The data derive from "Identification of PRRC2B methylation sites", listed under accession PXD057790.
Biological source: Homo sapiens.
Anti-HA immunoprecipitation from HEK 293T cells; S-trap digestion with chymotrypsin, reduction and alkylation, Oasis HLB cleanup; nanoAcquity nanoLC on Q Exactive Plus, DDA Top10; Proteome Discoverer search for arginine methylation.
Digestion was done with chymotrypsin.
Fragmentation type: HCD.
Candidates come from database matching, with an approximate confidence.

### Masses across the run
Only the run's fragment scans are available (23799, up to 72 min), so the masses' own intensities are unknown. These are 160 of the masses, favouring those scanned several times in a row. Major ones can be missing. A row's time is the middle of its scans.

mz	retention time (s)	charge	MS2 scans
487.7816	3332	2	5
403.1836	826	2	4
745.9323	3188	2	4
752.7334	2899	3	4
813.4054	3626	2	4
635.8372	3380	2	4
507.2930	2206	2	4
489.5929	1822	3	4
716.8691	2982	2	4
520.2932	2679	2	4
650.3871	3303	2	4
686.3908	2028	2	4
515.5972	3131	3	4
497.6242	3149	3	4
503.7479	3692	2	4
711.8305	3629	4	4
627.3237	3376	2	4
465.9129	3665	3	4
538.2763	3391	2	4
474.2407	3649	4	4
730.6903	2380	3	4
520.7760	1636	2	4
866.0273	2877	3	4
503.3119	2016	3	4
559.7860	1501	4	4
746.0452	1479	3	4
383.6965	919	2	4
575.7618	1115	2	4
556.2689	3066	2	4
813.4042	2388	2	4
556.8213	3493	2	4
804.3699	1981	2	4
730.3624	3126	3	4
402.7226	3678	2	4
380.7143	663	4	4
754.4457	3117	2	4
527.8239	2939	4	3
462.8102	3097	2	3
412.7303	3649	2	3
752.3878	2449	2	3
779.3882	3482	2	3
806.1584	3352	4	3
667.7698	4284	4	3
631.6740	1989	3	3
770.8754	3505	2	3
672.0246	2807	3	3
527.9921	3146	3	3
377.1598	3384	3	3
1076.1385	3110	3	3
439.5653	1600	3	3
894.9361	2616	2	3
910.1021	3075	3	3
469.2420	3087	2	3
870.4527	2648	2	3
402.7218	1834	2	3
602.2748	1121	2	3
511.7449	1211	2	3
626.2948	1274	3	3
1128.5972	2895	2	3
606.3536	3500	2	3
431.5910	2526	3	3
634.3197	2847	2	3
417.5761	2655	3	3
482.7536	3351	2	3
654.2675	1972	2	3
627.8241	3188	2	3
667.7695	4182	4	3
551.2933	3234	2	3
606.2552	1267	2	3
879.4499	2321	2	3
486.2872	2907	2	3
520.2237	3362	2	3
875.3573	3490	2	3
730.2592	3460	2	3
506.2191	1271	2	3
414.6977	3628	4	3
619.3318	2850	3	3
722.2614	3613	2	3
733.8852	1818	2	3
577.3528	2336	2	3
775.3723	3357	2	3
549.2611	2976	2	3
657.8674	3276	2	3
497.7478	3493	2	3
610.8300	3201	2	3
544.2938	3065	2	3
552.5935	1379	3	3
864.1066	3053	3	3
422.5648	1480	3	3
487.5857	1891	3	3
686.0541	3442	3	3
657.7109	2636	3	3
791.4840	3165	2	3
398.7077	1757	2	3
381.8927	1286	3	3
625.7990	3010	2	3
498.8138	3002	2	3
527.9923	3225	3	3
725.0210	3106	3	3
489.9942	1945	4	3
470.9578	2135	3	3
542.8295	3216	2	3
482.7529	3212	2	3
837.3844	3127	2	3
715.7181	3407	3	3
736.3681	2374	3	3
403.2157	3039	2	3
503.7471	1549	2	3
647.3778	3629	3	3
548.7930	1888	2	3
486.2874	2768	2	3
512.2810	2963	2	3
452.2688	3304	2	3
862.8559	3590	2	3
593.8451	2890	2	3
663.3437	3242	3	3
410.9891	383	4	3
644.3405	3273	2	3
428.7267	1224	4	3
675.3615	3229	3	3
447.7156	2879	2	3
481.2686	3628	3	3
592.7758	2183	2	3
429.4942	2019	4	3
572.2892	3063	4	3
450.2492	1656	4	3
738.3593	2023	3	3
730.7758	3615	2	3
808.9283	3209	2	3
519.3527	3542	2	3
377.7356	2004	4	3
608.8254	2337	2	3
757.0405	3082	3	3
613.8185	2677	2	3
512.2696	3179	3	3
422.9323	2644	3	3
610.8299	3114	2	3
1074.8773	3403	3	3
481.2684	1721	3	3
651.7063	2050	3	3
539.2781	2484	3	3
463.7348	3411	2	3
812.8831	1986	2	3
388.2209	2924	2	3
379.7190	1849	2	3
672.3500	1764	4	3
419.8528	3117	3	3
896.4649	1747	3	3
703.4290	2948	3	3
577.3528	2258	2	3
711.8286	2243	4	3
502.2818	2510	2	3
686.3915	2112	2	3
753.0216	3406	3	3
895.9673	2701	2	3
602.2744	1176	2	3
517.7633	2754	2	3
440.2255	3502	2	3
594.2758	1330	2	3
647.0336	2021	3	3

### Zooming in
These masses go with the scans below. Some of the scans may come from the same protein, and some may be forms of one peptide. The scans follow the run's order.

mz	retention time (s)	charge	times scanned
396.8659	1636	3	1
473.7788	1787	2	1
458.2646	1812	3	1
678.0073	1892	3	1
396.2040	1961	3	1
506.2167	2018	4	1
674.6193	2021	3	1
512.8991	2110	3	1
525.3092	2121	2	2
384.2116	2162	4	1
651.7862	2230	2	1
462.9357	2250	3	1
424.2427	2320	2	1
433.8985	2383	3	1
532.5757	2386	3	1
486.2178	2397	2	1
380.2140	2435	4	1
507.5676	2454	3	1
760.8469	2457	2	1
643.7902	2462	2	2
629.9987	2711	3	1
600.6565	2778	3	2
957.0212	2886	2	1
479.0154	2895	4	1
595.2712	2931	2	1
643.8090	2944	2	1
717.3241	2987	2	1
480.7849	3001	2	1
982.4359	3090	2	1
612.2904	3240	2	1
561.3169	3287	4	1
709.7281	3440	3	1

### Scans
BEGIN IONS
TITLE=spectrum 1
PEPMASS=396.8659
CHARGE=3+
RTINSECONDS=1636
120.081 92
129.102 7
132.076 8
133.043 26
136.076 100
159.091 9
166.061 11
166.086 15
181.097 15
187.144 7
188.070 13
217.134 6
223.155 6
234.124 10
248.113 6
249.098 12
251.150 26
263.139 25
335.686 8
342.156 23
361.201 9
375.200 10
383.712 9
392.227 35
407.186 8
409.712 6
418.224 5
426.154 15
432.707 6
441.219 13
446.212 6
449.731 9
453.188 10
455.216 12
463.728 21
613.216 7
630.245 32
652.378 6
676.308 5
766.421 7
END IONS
Ranking:
* IHKSSVNC(cam)PF - almost certain, 99%
Protein: ATP-dependent RNA helicase A (DHX9, Q08211)
Ions assigned: 166.086: y1+, 263.139: y2+, 251.150: b2+, 652.378: b6+, 766.421: b7+, 383.712: b7++, 463.728: b8++, 375.200: b7-NH3++, 455.216: b8-NH3++, 223.155: a2+, 120.081: imm(F), 133.043: imm(C(cam))

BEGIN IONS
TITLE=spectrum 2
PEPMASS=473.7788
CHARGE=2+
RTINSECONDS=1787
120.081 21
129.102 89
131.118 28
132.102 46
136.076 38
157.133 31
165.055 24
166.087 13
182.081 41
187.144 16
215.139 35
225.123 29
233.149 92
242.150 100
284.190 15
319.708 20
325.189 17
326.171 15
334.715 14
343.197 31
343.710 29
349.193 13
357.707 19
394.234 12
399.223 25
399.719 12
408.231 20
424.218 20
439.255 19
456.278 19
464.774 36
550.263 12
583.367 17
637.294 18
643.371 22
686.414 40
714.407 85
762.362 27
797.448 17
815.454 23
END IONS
Ranking:
* KRLNMATL - about even, 50%
Protein: ATP-dependent RNA helicase A (DHX9, Q08211), if the peptide is right
Ions assigned: 132.102: y1+, 233.149: y2+, 643.371: b5+, 714.407: b6+, 357.707: b6++, 815.454: b7+, 408.231: b7++, 215.139: y2-H2O+, 349.193: b6-NH3++, 797.448: b7-H2O+, 399.223: b7-H2O++, 399.719: b7-NH3++, 686.414: a6+, 464.774: parent-H2O++

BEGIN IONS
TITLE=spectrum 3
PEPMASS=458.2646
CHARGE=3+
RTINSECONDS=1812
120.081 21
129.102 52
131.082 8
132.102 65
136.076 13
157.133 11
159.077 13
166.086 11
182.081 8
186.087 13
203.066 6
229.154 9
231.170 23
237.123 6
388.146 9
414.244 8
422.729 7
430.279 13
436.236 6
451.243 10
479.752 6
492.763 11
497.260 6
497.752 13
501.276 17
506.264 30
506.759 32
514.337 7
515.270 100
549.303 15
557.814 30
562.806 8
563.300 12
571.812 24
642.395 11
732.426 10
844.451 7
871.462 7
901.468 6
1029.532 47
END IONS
Ranking:
* ASKKVQSDGQIVL - almost certain, 99%
Protein: ATP-dependent RNA helicase A (DHX9, Q08211)
Ions assigned: 132.102: y1+, 231.170: y2+, 159.077: b2+, 514.337: b5+, 642.395: b6+, 844.451: b8+, 422.729: b8++, 901.468: b9+, 451.243: b9++, 1029.532: b10+, 515.270: b10++, 571.812: b11++, 506.264: b10-H2O++, 506.759: b10-NH3++, 562.806: b11-H2O++, 563.300: b11-NH3++, 131.082: a2+, 186.087: GQ internal, 203.066: SD internal, 388.146: QSDG internal

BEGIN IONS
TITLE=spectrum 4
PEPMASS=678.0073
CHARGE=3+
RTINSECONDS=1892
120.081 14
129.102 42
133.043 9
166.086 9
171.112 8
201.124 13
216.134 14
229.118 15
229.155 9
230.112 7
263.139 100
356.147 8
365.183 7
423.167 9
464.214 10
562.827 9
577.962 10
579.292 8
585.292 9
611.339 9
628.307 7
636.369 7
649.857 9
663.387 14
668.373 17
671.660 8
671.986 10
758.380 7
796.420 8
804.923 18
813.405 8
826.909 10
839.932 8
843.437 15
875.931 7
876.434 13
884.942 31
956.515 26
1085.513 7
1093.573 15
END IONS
Ranking:
* TTEGRNALIHKSSVNC(cam)PF with an M+1 precursor - highly likely, 90%
Protein: ATP-dependent RNA helicase A (DHX9, Q08211)
Ions assigned: 166.086: y1+, 263.139: y2+, 423.167: y3+, 843.437: b8+, 956.515: b9+, 1093.573: b10+, 611.339: b11++, 804.923: b15++, 884.942: b16++, 875.931: b16-H2O++, 876.434: b16-NH3++, 216.134: KS internal, 120.081: imm(F), 133.043: imm(C(cam))

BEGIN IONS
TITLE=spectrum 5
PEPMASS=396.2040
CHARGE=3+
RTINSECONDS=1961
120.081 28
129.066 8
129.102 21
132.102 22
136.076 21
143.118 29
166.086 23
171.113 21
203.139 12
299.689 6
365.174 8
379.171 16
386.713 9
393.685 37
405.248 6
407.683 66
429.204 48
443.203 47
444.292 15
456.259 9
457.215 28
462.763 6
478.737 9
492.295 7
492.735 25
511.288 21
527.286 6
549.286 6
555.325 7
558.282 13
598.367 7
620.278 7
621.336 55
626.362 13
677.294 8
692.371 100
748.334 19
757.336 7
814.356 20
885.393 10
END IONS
Ranking:
* AGNRFSDHVAL - almost certain, 99%
Protein: ATP-dependent RNA helicase A (DHX9, Q08211)
Ions assigned: 132.102: y1+, 203.139: y2+, 558.282: y10++, 129.066: b2+, 748.334: b7+, 885.393: b8+, 443.203: b8++, 492.735: b9++, 120.081: imm(F)

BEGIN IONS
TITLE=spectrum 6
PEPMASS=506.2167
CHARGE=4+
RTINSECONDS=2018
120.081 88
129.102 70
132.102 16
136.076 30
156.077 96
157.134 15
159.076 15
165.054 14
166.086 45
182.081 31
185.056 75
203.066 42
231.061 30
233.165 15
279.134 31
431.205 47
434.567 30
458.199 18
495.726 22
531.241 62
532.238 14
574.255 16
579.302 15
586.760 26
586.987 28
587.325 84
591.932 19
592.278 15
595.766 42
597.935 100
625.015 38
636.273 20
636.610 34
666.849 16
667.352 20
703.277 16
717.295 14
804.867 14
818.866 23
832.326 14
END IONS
Ranking:
* DDARMGGEEAEIRFC(cam)EH - almost certain, 99%
Protein: ATP-dependent RNA helicase A (DHX9, Q08211)
Ions assigned: 156.077: y1+, 431.205: y6++, 495.726: y7++, 531.241: y8++, 595.766: y9++, 574.255: y14+++, 597.935: y15+++, 636.273: y16+++, 231.061: b2+, 458.199: b4+, 703.277: b7+, 832.326: b8+, 586.760: y9-H2O++, 203.066: a2+, 120.081: imm(F), 636.610: y16+++ iso1

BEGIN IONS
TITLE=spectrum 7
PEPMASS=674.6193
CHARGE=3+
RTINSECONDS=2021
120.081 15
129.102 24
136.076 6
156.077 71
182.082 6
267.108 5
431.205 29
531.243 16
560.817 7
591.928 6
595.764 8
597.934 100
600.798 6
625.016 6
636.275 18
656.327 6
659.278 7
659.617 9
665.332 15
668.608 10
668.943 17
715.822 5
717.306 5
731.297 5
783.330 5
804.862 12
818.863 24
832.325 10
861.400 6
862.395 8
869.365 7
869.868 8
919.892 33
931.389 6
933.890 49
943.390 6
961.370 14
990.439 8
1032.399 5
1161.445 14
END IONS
Same neutral mass as scan 6, at another charge and at about the same time. The peaks in common include scan 6's b8+, y1+, y6++, y8++, y9++, y15+++ and y16+++.
Ranking:
* DDARMGGEEAEIRFC(cam)EH - almost certain, 99%
Protein: ATP-dependent RNA helicase A (DHX9, Q08211)
Ions assigned: 156.077: y1+, 861.400: y6+, 431.205: y6++, 990.439: y7+, 531.243: y8++, 595.764: y9++, 717.306: y12++, 597.934: y15+++, 636.275: y16+++, 832.325: b8+, 961.370: b9+, 1032.399: b10+, 1161.445: b11+, 715.822: b13++, 869.365: b15++, 933.890: b16++, 267.108: y2-H2O+, 731.297: y5-NH3+, 668.608: parent-H2O+++, 668.943: parent-NH3+++, 120.081: imm(F), 869.868: b15++ iso1

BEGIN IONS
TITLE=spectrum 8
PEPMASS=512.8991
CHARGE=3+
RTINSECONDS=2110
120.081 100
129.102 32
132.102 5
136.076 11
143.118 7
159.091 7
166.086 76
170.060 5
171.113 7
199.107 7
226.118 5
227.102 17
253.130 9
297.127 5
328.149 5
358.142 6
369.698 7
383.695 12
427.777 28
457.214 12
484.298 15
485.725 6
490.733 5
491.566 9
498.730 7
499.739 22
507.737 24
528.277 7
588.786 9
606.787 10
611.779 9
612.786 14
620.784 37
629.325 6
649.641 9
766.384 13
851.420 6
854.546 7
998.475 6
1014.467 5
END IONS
Ranking:
* ERLETHM(ox)TPEMF - almost certain, 99%
Protein: ATP-dependent RNA helicase A (DHX9, Q08211)
Ions assigned: 166.086: y1+, 297.127: y2+, 528.277: b4+, 629.325: b5+, 766.384: b6+, 383.695: b6++, 457.214: b7++, 1014.467: b8+, 507.737: b8++, 620.784: b10++, 498.730: b8-H2O++, 611.779: b10-H2O++, 491.566: parent-CH4SO+++, 171.113: TP-CO internal, 199.107: TP internal, 227.102: PE internal, 328.149: TPE internal, 358.142: PEM internal, 120.081: imm(F)

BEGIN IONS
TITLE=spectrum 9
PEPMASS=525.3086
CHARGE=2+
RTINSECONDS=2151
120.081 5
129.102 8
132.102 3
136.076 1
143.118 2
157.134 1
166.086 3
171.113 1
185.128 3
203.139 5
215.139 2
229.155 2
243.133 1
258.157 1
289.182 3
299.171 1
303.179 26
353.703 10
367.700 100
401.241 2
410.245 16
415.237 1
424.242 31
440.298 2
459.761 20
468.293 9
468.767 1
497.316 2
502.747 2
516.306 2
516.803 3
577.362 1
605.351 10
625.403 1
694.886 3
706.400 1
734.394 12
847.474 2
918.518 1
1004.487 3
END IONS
Ranking:
* RTPLHEIAL - almost certain, 99%
Protein: ATP-dependent RNA helicase A (DHX9, Q08211)
Ions assigned: 132.102: y1+, 203.139: y2+, 258.157: b2+, 468.293: b4+, 605.351: b5+, 303.179: b5++, 734.394: b6+, 367.700: b6++, 847.474: b7+, 424.242: b7++, 918.518: b8+, 459.761: b8++, 185.128: y2-H2O+, 415.237: b7-H2O++, 440.298: a4+, 706.400: a6+, 516.306: parent-H2O++, 215.139: EI-CO internal, 243.133: EI internal

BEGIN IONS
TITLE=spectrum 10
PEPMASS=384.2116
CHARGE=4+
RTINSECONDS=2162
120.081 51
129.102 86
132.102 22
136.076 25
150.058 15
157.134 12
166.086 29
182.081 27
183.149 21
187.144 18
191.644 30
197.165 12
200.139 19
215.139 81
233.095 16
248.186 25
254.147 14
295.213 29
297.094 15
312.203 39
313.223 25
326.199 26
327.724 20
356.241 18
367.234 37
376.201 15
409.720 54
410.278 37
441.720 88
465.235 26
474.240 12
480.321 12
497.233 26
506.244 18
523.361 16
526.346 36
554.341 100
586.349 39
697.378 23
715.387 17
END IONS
Ranking:
* AKLPIEPRFGKM(ox)M - highly likely, 85%
* AKLPIEPRFGKMM(ox) - less likely, 15%
Protein: ATP-dependent RNA helicase A (DHX9, Q08211)
Ions assigned (top candidate): 150.058: y1+, 297.094: y2+, 441.720: y7++, 506.244: y8++, 200.139: b2+, 313.223: b3+, 410.278: b4+, 523.361: b5+, 233.095: y4-NH3++, 409.720: y7-CH4SO++, 474.240: y8-CH4SO++, 497.233: y8-H2O++, 295.213: b3-H2O+, 586.349: PRFGK internal, 120.081: imm(F)

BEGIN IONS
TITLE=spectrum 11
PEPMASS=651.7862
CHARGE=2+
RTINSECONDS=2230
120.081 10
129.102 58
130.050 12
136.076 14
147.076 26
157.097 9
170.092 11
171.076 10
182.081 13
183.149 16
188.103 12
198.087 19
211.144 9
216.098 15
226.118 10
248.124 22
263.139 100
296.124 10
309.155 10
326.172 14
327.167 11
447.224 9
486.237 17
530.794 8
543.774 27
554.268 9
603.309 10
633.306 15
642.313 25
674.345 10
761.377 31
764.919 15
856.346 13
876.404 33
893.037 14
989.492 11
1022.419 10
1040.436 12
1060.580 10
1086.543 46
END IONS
Ranking:
* SSQDM(ox)KYPSPF - about even, 60%
Protein: ATP-dependent RNA helicase A (DHX9, Q08211), if the peptide is right
Ions assigned: 263.139: y2+, 447.224: y4+, 856.346: b7+, 1040.436: b9+, 1022.419: b9-H2O+, 147.076: a2+, 120.081: imm(F), 136.076: imm(Y)

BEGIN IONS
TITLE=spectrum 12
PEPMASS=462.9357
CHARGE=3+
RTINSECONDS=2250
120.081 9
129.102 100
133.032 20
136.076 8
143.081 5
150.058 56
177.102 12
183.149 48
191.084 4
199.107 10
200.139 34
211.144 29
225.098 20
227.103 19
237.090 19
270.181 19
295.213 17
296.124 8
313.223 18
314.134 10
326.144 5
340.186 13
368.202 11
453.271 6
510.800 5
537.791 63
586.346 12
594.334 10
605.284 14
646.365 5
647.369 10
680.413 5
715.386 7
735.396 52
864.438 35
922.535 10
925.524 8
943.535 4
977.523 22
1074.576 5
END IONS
Compared with scan 10, this peptide measures about 147.03 Da lighter. Shared peaks include scan 10's b2+, b3+ and y1+. Shifted by that mass, divided by the ion's charge: that scan's y7++ to 368.202 (y6++ here).
Ranking:
* AKLPIEPRFGKM - almost certain, 99%
Protein: ATP-dependent RNA helicase A (DHX9, Q08211)
Ions assigned: 150.058: y1+, 735.396: y6+, 368.202: y6++, 864.438: y7+, 977.523: y8+, 1074.576: y9+, 537.791: y9++, 594.334: y10++, 200.139: b2+, 313.223: b3+, 295.213: b3-H2O+, 183.149: LP-CO internal, 199.107: EP-CO internal, 211.144: LP internal, 227.103: EP internal, 340.186: PIE internal, 453.271: LPIE internal, 586.346: PRFGK internal, 120.081: imm(F)

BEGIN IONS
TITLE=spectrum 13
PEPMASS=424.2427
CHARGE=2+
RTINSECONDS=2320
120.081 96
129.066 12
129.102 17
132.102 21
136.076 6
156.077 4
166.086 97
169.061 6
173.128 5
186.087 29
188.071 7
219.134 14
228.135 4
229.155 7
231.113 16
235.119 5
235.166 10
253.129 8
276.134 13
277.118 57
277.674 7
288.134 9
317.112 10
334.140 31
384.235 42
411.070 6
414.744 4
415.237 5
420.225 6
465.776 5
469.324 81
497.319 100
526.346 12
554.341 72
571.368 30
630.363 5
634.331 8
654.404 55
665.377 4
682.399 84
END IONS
Ranking:
* RLGGIGQF - almost certain, 98%
Protein: ATP-dependent RNA helicase A (DHX9, Q08211)
Ions assigned: 166.086: y1+, 384.235: b4+, 497.319: b5+, 554.341: b6+, 277.674: b6++, 682.399: b7+, 276.134: y2-H2O+, 277.118: y2-NH3+, 334.140: y3-NH3+, 665.377: b7-NH3+, 469.324: a5+, 526.346: a6+, 654.404: a7+, 415.237: parent-H2O++, 186.087: GQ internal, 228.135: LGG internal, 120.081: imm(F)

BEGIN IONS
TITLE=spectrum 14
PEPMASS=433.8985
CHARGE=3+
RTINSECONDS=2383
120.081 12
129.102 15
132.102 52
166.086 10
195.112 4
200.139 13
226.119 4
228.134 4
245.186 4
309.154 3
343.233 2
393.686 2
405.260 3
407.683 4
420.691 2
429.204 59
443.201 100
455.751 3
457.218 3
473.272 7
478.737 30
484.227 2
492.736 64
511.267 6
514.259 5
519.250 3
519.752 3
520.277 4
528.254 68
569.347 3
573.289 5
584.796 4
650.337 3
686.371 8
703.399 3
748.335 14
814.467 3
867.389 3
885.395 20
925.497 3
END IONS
Against scan 5, the neutral mass is about 113.08 Da heavier. The peaks in common include scan 5's b7+, b8+, b8++, b9++ and y1+.
Ranking:
* AGNRFSDHVALL - highly likely, 90%
Protein: ATP-dependent RNA helicase A (DHX9, Q08211)
Ions assigned: 132.102: y1+, 245.186: y2+, 748.335: b7+, 885.395: b8+, 443.201: b8++, 492.736: b9++, 528.254: b10++, 584.796: b11++, 867.389: b8-H2O+, 484.227: b9-NH3++, 519.250: b10-H2O++, 120.081: imm(F), 519.752: b10-H2O++ iso1
Probable co-eluting peptide: KTIDDLKNQIL [z=3] - 343.233: b3+, 573.289: b5+, 686.371: b6+, 814.467: b7+

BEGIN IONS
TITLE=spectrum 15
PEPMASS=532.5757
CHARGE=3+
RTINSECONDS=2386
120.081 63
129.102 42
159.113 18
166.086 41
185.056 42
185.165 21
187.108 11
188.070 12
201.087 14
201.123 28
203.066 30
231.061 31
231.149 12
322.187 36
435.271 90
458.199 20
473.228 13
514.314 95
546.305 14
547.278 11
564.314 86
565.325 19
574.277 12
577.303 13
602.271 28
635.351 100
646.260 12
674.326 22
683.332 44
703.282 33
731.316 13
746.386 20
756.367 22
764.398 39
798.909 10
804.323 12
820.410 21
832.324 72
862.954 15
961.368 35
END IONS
Compared with scan 7, this peptide measures about 426.13 Da lighter. The peaks in common include that scan's b8+ and b9+. Moved by the same mass: scan 7's y6+ to 435.271 (y3+ here), y7+ to 564.314 (y4+ here).
Ranking:
* DDARMGGEEAEIRF - almost certain, 99%
Protein: ATP-dependent RNA helicase A (DHX9, Q08211)
Ions assigned: 166.086: y1+, 322.187: y2+, 435.271: y3+, 564.314: y4+, 635.351: y5+, 764.398: y6+, 683.332: y12++, 231.061: b2+, 458.199: b4+, 646.260: b6+, 703.282: b7+, 832.324: b8+, 961.368: b9+, 546.305: y4-H2O+, 746.386: y6-H2O+, 674.326: y12-H2O++, 203.066: a2+, 201.087: EA internal, 120.081: imm(F)

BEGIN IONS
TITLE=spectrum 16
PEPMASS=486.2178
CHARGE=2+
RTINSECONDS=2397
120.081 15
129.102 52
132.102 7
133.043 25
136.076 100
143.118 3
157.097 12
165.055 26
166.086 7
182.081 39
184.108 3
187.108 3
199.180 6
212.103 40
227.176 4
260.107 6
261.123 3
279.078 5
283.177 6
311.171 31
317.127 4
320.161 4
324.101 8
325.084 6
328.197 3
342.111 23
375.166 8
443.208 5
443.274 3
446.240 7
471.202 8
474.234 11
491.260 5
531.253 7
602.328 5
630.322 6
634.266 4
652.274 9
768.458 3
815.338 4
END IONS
Ranking:
* GVYPNVC(cam)Y - highly likely, 95%
Protein: ATP-dependent RNA helicase A (DHX9, Q08211)
Ions assigned: 182.081: y1+, 342.111: y2+, 652.274: y5+, 815.338: y6+, 157.097: b2+, 320.161: b3+, 531.253: b5+, 630.322: b6+, 324.101: y2-H2O+, 129.102: a2+, 602.328: a6+, 184.108: PN-CO internal, 212.103: PN internal, 260.107: VC(cam) internal, 261.123: YP internal, 311.171: PNV internal, 375.166: YPN internal, 471.202: PNVC(cam) internal, 474.234: VYPN internal, 133.043: imm(C(cam)), 136.076: imm(Y)

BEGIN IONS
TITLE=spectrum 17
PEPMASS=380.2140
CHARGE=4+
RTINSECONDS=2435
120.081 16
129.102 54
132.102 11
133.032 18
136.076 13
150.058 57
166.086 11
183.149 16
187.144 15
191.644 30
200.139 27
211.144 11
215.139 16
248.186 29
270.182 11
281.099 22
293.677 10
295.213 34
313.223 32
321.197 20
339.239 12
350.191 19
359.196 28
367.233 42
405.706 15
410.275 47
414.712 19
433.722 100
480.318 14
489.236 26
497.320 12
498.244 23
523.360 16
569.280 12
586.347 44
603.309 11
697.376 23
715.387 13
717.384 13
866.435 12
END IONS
Against scan 10, this peptide measures about 15.99 Da lighter. The peaks in common include that scan's b2+, b3+, b4+, b5+ and y1+. Shifted by that mass, divided by the ion's charge: scan 10's y2+ to 281.099, y7++ to 433.722, y8++ to 498.244.
Ranking:
* AKLPIEPRFGKMM - almost certain, 99%
Protein: ATP-dependent RNA helicase A (DHX9, Q08211)
Ions assigned: 150.058: y1+, 281.099: y2+, 866.435: y7+, 433.722: y7++, 498.244: y8++, 603.309: y10++, 200.139: b2+, 313.223: b3+, 410.275: b4+, 523.360: b5+, 489.236: y8-H2O++, 715.387: y12-NH3++, 295.213: b3-H2O+, 183.149: LP-CO internal, 211.144: LP internal, 339.239: KLP internal, 586.347: PRFGK internal, 717.384: PRFGKM internal, 120.081: imm(F)

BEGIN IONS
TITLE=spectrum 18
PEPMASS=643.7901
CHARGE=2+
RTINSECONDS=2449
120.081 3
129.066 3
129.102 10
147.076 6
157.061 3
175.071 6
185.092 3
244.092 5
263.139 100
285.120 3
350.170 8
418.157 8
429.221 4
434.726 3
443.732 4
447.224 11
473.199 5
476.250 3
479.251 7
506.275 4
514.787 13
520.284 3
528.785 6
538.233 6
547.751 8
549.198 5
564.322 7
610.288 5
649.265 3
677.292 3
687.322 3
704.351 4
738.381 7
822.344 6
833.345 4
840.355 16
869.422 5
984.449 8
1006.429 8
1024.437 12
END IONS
Ranking:
* SSQDMKYPSPF - almost certain, 99%
Protein: ATP-dependent RNA helicase A (DHX9, Q08211)
Ions assigned: 263.139: y2+, 350.170: y3+, 447.224: y4+, 610.288: y5+, 738.381: y6+, 869.422: y7+, 984.449: y8+, 175.071: b2+, 418.157: b4+, 549.198: b5+, 677.292: b6+, 840.355: b7+, 1024.437: b9+, 547.751: y9-H2O++, 157.061: b2-H2O+, 285.120: b3-H2O+, 822.344: b7-H2O+, 1006.429: b9-H2O+, 147.076: a2+, 185.092: PS internal, 244.092: QD internal, 476.250: KYPS internal, 538.233: DMKY internal, 120.081: imm(F)

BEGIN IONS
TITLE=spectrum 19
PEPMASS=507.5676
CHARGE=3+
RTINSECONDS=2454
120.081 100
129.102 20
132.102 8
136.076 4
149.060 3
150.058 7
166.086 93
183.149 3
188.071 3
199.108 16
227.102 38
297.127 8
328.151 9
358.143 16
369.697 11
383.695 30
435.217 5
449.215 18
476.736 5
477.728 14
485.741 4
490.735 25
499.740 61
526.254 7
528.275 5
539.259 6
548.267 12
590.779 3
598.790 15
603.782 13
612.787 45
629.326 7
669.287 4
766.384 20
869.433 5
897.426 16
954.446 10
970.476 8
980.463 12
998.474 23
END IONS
Against scan 8, the neutral mass is about 15.99 Da lighter. Shared peaks include that scan's b4+, b5+, b6+, b6++, y1+ and y2+. Shifted by that mass, divided by the ion's charge: scan 8's b7++ to 449.215, b8+ to 998.474, b8++ to 499.740, b10++ to 612.787.
Ranking:
* ERLETHMTPEMF - almost certain, 99%
Protein: ATP-dependent RNA helicase A (DHX9, Q08211)
Ions assigned: 166.086: y1+, 297.127: y2+, 528.275: b4+, 629.326: b5+, 766.384: b6+, 383.695: b6++, 897.426: b7+, 449.215: b7++, 998.474: b8+, 499.740: b8++, 548.267: b9++, 612.787: b10++, 980.463: b8-H2O+, 490.735: b8-H2O++, 539.259: b9-H2O++, 603.782: b10-H2O++, 869.433: a7+, 970.476: a8+, 199.108: TP internal, 227.102: PE internal, 328.151: TPE internal, 358.143: PEM internal, 120.081: imm(F)

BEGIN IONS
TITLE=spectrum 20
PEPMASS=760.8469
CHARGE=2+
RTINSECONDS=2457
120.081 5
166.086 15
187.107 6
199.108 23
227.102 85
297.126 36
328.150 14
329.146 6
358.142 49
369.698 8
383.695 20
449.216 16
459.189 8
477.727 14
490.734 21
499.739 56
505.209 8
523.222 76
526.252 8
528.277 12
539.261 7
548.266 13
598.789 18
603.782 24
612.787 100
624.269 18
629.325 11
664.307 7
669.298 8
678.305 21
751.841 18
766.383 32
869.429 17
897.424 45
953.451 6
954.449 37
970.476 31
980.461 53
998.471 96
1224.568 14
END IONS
The same neutral mass as scan 19, in a different charge state and at about the same time. Recurring here: scan 19's b7+, b7++, b8+, b8++, b9++, b10++, y1+ and y2+.
Ranking:
* ERLETHMTPEMF - almost certain, 99%
Protein: ATP-dependent RNA helicase A (DHX9, Q08211)
Ions assigned: 166.086: y1+, 297.126: y2+, 523.222: y4+, 624.269: y5+, 528.277: b4+, 629.325: b5+, 766.383: b6+, 383.695: b6++, 897.424: b7+, 449.216: b7++, 998.471: b8+, 499.739: b8++, 548.266: b9++, 1224.568: b10+, 612.787: b10++, 678.305: b11++, 505.209: y4-H2O+, 980.461: b8-H2O+, 490.734: b8-H2O++, 539.261: b9-H2O++, 603.782: b10-H2O++, 669.298: b11-H2O++, 869.429: a7+, 970.476: a8+, 751.841: parent-H2O++, 199.108: TP internal, 227.102: PE internal, 328.150: TPE internal, 358.142: PEM internal, 459.189: MTPE internal, 120.081: imm(F)

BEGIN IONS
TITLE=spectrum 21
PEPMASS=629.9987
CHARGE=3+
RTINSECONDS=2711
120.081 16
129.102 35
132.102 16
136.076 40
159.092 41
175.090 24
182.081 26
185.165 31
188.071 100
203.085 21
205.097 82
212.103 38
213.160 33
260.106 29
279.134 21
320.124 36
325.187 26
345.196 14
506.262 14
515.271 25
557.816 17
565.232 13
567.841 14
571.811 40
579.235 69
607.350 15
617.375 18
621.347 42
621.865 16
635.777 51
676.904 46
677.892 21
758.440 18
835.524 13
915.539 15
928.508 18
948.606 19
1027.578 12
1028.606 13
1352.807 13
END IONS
Ranking:
* ASKKVQSDGQIVLVDDW - highly likely, 90%
Protein: ATP-dependent RNA helicase A (DHX9, Q08211)
Ions assigned: 205.097: y1+, 320.124: y2+, 515.271: b10++, 571.811: b11++, 621.347: b12++, 677.892: b13++, 506.262: b10-H2O++, 159.092: imm(W)

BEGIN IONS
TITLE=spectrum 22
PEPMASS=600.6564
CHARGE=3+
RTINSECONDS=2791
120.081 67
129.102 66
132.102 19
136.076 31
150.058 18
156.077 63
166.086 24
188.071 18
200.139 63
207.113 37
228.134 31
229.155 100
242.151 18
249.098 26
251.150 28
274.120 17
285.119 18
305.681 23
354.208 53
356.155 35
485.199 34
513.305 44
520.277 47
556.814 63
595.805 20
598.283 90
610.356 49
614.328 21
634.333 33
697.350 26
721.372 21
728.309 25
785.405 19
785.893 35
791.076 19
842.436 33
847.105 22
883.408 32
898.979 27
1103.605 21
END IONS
Ranking:
* AKAIEPPPLDAVIEAEH - almost certain, 99%
Protein: ATP-dependent RNA helicase A (DHX9, Q08211)
Ions assigned: 156.077: y1+, 285.119: y2+, 356.155: y3+, 485.199: y4+, 598.283: y5+, 697.350: y6+, 883.408: y8+, 595.805: y11++, 200.139: b2+, 513.305: b5+, 610.356: b6+, 305.681: b6++, 354.208: b7++, 1103.605: b11+, 520.277: PPPLD internal

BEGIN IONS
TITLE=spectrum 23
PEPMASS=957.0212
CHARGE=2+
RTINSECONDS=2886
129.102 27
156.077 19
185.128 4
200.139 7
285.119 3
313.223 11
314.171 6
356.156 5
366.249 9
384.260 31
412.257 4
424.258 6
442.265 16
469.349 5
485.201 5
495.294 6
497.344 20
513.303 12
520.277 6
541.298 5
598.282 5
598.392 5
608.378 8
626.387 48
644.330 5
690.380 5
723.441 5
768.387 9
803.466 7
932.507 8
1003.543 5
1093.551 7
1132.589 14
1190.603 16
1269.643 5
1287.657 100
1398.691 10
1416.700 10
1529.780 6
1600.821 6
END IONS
Against scan 22, this peptide measures about 113.08 Da heavier. Recurring here: scan 22's y1+, y2+, y3+, y4+ and y5+. Shifted by that mass: that scan's b2+ to 313.223 (b3+ here), b5+ to 626.387 (b6+ here), b6+ to 723.441 (b7+ here).
Ranking:
* LAKAIEPPPLDAVIEAEH - almost certain, 99%
Protein: ATP-dependent RNA helicase A (DHX9, Q08211)
Ions assigned: 156.077: y1+, 285.119: y2+, 356.156: y3+, 485.201: y4+, 598.282: y5+, 768.387: y7+, 1093.551: y10+, 1190.603: y11+, 1287.657: y12+, 644.330: y12++, 1416.700: y13+, 1529.780: y14+, 1600.821: y15+, 185.128: b2+, 313.223: b3+, 384.260: b4+, 497.344: b5+, 626.387: b6+, 723.441: b7+, 1269.643: y12-H2O+, 1398.691: y13-H2O+, 366.249: b4-H2O+, 608.378: b6-H2O+, 803.466: b8-NH3+, 469.349: a5+, 598.392: a6+, 200.139: AK internal, 314.171: AIE internal, 442.265: KAIE internal, 520.277: PPPLD internal

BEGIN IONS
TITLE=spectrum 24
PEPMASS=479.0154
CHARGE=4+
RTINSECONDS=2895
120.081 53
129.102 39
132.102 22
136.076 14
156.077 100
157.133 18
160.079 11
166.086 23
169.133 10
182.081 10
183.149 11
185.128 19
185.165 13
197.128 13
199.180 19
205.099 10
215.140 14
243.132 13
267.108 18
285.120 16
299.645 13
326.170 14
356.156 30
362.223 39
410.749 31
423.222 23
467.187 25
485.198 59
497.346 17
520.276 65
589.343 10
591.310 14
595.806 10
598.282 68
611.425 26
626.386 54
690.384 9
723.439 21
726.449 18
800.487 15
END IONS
Same neutral mass as scan 23, in a different charge state and at about the same time. Shared peaks include scan 23's b5+, b6+, b7+, y1+, y2+, y3+, y4+ and y5+.
Ranking:
* LAKAIEPPPLDAVIEAEH - almost certain, 99%
Protein: ATP-dependent RNA helicase A (DHX9, Q08211)
Ions assigned: 156.077: y1+, 285.120: y2+, 356.156: y3+, 485.198: y4+, 598.282: y5+, 299.645: y5++, 595.806: y11++, 185.128: b2+, 497.346: b5+, 626.386: b6+, 723.439: b7+, 362.223: b7++, 410.749: b8++, 267.108: y2-H2O+, 467.187: y4-H2O+, 157.133: a2+, 215.140: IE-CO internal, 243.132: IE internal, 326.170: PLD internal, 423.222: PPLD internal, 520.276: PPPLD internal, 591.310: PPPLDA internal

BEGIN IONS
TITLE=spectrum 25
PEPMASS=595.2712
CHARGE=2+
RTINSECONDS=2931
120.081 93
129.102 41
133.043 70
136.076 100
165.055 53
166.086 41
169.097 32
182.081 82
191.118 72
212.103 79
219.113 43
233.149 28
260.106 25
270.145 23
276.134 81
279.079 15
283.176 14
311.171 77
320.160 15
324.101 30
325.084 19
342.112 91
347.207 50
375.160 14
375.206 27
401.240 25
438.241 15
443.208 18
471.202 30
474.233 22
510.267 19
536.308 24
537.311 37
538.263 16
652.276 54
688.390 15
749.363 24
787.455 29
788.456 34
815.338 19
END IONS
Against scan 16, this peptide measures about 218.11 Da heavier. The peaks in common include that scan's y1+, y2+, y5+ and y6+. Shifted by that mass: that scan's b2+ to 375.206 (b4+ here), b3+ to 538.263 (b5+ here), b5+ to 749.363 (b7+ here).
Ranking:
* AFGVYPNVC(cam)Y - almost certain, 99%
Protein: ATP-dependent RNA helicase A (DHX9, Q08211)
Ions assigned: 182.081: y1+, 342.112: y2+, 652.276: y5+, 815.338: y6+, 219.113: b2+, 276.134: b3+, 375.206: b4+, 538.263: b5+, 749.363: b7+, 324.101: y2-H2O+, 191.118: a2+, 347.207: a4+, 510.267: a5+, 212.103: PN internal, 260.106: VC(cam) internal, 311.171: PNV internal, 320.160: GVY internal, 471.202: PNVC(cam) internal, 474.233: VYPN internal, 120.081: imm(F), 133.043: imm(C(cam)), 136.076: imm(Y)

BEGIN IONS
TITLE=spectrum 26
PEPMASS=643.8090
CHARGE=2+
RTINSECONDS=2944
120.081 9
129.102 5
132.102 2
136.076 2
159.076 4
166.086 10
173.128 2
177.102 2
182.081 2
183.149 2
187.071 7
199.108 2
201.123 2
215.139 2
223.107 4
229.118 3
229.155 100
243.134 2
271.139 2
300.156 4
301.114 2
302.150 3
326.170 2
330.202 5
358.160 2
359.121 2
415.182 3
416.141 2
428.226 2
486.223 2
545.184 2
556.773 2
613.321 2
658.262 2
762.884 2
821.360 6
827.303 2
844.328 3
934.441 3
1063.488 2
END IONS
Ranking:
* DALDANDELTPL - almost certain, 99%
Protein: ATP-dependent RNA helicase A (DHX9, Q08211)
Ions assigned: 132.102: y1+, 229.155: y2+, 330.202: y3+, 187.071: b2+, 300.156: b3+, 415.182: b4+, 486.223: b5+, 844.328: b8+, 827.303: b8-NH3+, 159.076: a2+, 199.108: TP internal, 201.123: LD-CO internal, 215.139: LT internal, 229.118: LD internal, 243.134: EL internal, 301.114: DAN internal, 358.160: DEL internal, 359.121: NDE internal, 416.141: DAND internal

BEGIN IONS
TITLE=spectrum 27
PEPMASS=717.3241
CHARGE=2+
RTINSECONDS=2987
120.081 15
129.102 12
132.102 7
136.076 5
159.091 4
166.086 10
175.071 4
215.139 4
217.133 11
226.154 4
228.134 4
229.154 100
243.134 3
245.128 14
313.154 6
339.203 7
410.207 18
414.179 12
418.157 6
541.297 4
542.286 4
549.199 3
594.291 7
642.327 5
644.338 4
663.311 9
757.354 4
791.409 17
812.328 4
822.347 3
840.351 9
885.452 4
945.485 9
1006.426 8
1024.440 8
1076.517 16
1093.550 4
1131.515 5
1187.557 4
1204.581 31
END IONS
Relative to scan 18, this peptide measures about 147.07 Da heavier. Shared peaks include scan 18's b2+, b4+, b5+, b7+ and b9+. Moved by the same mass: scan 18's y2+ to 410.207 (y3+ here), y4+ to 594.291 (y5+ here), y5+ to 757.354 (y6+ here), y6+ to 885.452 (y7+ here), y8+ to 1131.515 (y9+ here).
Ranking:
* SSQDMKYPSPFF - almost certain, 99%
Protein: ATP-dependent RNA helicase A (DHX9, Q08211)
Ions assigned: 166.086: y1+, 313.154: y2+, 410.207: y3+, 594.291: y5+, 757.354: y6+, 885.452: y7+, 1131.515: y9+, 175.071: b2+, 418.157: b4+, 549.199: b5+, 840.351: b7+, 1024.440: b9+, 822.347: b7-H2O+, 1006.426: b9-H2O+, 120.081: imm(F), 136.076: imm(Y)
Probable co-eluting peptide: KPPYSAFPGMQPL [z=2] - 132.102: y1+, 226.154: b2+, 229.154: y2+, 642.327: y6+, 644.338: b6+, 791.409: b7+, 945.485: b9+, 1076.517: b10+, 1204.581: b11+

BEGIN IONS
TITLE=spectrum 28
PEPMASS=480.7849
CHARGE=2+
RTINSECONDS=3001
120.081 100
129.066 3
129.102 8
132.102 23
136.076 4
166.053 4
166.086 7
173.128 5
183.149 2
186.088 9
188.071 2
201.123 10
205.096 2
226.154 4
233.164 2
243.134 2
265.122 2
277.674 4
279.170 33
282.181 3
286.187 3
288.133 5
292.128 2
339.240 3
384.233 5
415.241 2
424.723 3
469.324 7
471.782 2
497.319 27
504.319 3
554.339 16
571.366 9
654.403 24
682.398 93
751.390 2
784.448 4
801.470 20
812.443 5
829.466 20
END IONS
Against scan 13, the neutral mass is about 113.08 Da heavier. Shared peaks include scan 13's b4+, b5+, b6+, b6++ and b7+. Shifted by that mass: that scan's y1+ to 279.170 (y2+ here).
Ranking:
* RLGGIGQFL - almost certain, 99%
Protein: ATP-dependent RNA helicase A (DHX9, Q08211)
Ions assigned: 132.102: y1+, 279.170: y2+, 384.233: b4+, 497.319: b5+, 554.339: b6+, 277.674: b6++, 682.398: b7+, 829.466: b8+, 415.241: b8++, 812.443: b8-NH3+, 469.324: a5+, 654.403: a7+, 801.470: a8+, 471.782: parent-H2O++, 186.088: GQ internal, 120.081: imm(F)

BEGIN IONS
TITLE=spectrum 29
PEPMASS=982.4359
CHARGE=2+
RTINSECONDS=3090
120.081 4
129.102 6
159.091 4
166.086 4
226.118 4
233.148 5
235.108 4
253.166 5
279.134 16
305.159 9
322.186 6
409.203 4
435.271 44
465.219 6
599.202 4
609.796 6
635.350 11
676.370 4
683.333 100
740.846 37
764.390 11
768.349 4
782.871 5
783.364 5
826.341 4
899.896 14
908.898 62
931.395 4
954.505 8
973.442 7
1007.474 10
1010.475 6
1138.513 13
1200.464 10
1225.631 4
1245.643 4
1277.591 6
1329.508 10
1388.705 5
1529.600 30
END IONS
Relative to scan 15, this peptide measures about 368.15 Da heavier. Recurring here: that scan's y1+, y2+, y3+, y5+, y6+ and y12++. Moved by the same mass: scan 15's b2+ to 599.202 (b5+ here), b4+ to 826.341 (b7+ here), b8+ to 1200.464 (b11+ here), b9+ to 1329.508 (b12+ here).
Ranking:
* (pyro)-QAWDDARMGGEEAEIRF - almost certain, 99%
Protein: ATP-dependent RNA helicase A (DHX9, Q08211)
Ions assigned: 166.086: y1+, 322.186: y2+, 435.271: y3+, 635.350: y5+, 764.390: y6+, 1007.474: y9+, 1138.513: y10+, 683.333: y12++, 740.846: y13++, 599.202: b5+, 826.341: b7+, 1200.464: b11+, 1329.508: b12+, 1529.600: b14+, 899.896: b16++, 305.159: y2-NH3+, 1277.591: y11-NH3+, 973.442: parent-H2O++, 120.081: imm(F), 159.091: imm(W)

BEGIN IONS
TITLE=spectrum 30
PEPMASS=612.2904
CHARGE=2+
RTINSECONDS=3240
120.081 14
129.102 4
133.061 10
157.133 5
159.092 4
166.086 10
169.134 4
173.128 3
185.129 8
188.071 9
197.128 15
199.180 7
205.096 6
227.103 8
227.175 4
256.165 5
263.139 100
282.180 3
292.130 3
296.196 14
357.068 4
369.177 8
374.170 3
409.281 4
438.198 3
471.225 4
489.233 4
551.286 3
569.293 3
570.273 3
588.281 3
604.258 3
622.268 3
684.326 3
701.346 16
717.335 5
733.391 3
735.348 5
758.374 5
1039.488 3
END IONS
Ranking:
* IAAATC(cam)FPEPF - almost certain, 99%
Protein: ATP-dependent RNA helicase A (DHX9, Q08211)
Ions assigned: 166.086: y1+, 263.139: y2+, 489.233: y4+, 185.129: b2+, 256.165: b3+, 588.281: b6+, 735.348: b7+, 374.170: y3-H2O+, 471.225: y4-H2O+, 570.273: b6-H2O+, 717.335: b7-H2O+, 157.133: a2+, 227.103: PE internal, 120.081: imm(F)

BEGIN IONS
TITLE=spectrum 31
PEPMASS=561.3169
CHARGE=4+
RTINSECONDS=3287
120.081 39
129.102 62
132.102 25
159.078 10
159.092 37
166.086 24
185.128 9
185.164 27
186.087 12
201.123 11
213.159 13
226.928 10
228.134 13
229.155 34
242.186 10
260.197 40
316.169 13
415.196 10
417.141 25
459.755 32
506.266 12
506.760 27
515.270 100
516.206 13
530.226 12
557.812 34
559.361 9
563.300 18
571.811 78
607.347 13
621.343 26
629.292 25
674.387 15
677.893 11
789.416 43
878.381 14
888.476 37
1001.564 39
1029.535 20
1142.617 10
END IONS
Against scan 21, this peptide measures about 354.26 Da heavier. The peaks in common include that scan's b10++, b11++, b12++ and b13++. Shifted by that mass: that scan's y1+ to 559.361 (y4+ here), y2+ to 674.387 (y5+ here).
Ranking:
* ASKKVQSDGQIVLVDDWIKL - almost certain, 99%
Protein: ATP-dependent RNA helicase A (DHX9, Q08211)
Ions assigned: 132.102: y1+, 260.197: y2+, 559.361: y4+, 674.387: y5+, 789.416: y6+, 888.476: y7+, 1001.564: y8+, 159.078: b2+, 1029.535: b10+, 515.270: b10++, 1142.617: b11+, 571.811: b11++, 621.343: b12++, 677.893: b13++, 242.186: y2-H2O+, 506.266: b10-H2O++, 506.760: b10-NH3++, 563.300: b11-NH3++, 185.164: IV-CO internal, 186.087: GQ internal, 213.159: IV internal, 228.134: VQ internal, 415.196: DWI internal, 417.141: DDW internal, 516.206: VDDW internal, 530.226: DDWI internal, 159.092: imm(W)

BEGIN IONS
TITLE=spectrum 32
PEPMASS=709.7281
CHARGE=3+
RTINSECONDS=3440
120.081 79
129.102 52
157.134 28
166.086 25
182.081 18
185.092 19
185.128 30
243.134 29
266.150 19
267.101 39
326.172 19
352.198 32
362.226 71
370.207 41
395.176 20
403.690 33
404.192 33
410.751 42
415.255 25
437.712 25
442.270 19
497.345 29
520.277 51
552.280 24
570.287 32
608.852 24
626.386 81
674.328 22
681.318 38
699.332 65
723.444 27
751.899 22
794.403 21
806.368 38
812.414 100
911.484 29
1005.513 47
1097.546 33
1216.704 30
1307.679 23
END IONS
Against scan 24, this peptide measures about 214.13 Da heavier. The peaks in common include that scan's b2+, b5+, b6+, b7+, b7++ and b8++. Moved by the same mass: that scan's y1+ to 370.207 (y3+ here), y3+ to 570.287 (y5+ here), y4+ to 699.332 (y6+ here), y5+ to 812.414 (y7+ here).
Ranking:
* LAKAIEPPPLDAVIEAEHTL - almost certain, 99%
Protein: ATP-dependent RNA helicase A (DHX9, Q08211)
Ions assigned: 370.207: y3+, 570.287: y5+, 699.332: y6+, 812.414: y7+, 911.484: y8+, 1097.546: y10+, 1307.679: y12+, 185.128: b2+, 497.345: b5+, 626.386: b6+, 723.444: b7+, 362.226: b7++, 410.751: b8++, 1216.704: b12+, 608.852: b12++, 352.198: y3-H2O+, 552.280: y5-H2O+, 681.318: y6-H2O+, 794.403: y7-H2O+, 157.134: a2+, 243.134: IE internal, 326.172: PLD internal, 520.277: PPPLD internal

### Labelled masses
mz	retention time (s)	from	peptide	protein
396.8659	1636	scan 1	IHKSSVNC(cam)PF	DHX9
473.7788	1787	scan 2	KRLNMATL (only a guess)	DHX9, if the peptide is right
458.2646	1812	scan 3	ASKKVQSDGQIVL	DHX9
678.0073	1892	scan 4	TTEGRNALIHKSSVNC(cam)PF with an M+1 precursor	DHX9
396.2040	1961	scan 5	AGNRFSDHVAL	DHX9
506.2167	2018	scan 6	DDARMGGEEAEIRFC(cam)EH	DHX9
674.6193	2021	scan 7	DDARMGGEEAEIRFC(cam)EH	DHX9
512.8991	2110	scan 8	ERLETHM(ox)TPEMF	DHX9
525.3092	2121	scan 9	RTPLHEIAL	DHX9
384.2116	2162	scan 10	AKLPIEPRFGKM(ox)M (site uncertain)	DHX9
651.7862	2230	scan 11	SSQDM(ox)KYPSPF (uncertain)	DHX9, if the peptide is right
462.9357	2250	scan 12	AKLPIEPRFGKM	DHX9
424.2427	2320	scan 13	RLGGIGQF	DHX9
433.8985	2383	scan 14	AGNRFSDHVALL	DHX9
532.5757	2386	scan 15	DDARMGGEEAEIRF	DHX9
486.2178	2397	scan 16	GVYPNVC(cam)Y	DHX9
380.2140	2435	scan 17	AKLPIEPRFGKMM	DHX9
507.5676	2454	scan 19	ERLETHMTPEMF	DHX9
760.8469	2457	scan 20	ERLETHMTPEMF	DHX9
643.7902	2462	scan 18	SSQDMKYPSPF	DHX9
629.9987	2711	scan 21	ASKKVQSDGQIVLVDDW	DHX9
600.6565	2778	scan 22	AKAIEPPPLDAVIEAEH	DHX9
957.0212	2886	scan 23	LAKAIEPPPLDAVIEAEH	DHX9
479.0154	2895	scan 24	LAKAIEPPPLDAVIEAEH	DHX9
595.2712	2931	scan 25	AFGVYPNVC(cam)Y	DHX9
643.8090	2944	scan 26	DALDANDELTPL	DHX9
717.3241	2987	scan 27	SSQDMKYPSPFF	DHX9
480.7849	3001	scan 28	RLGGIGQFL	DHX9
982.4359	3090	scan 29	(pyro)-QAWDDARMGGEEAEIRF	DHX9
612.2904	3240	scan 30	IAAATC(cam)FPEPF	DHX9
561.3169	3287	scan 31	ASKKVQSDGQIVLVDDWIKL	DHX9
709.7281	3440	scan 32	LAKAIEPPPLDAVIEAEHTL	DHX9

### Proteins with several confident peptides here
- Scans 1, 3, 4, 5, 6, 7, 8, 9, 10, 12, 13, 14, 15, 16, 17, 18, 19, 20, 21, 22, 23, 24, 25, 26, 27, 28, 29, 30, 31 and 32: 25 peptides of ATP-dependent RNA helicase A (DHX9, Q08211). These scans cover residues 783-803, 809-836, 840-851, 856-868, 883-893, 908-919, 923-942, 996-1005, 1014-1043 and 1071-1090 of its 1270 residues. Scans 2 and 11 may belong here too.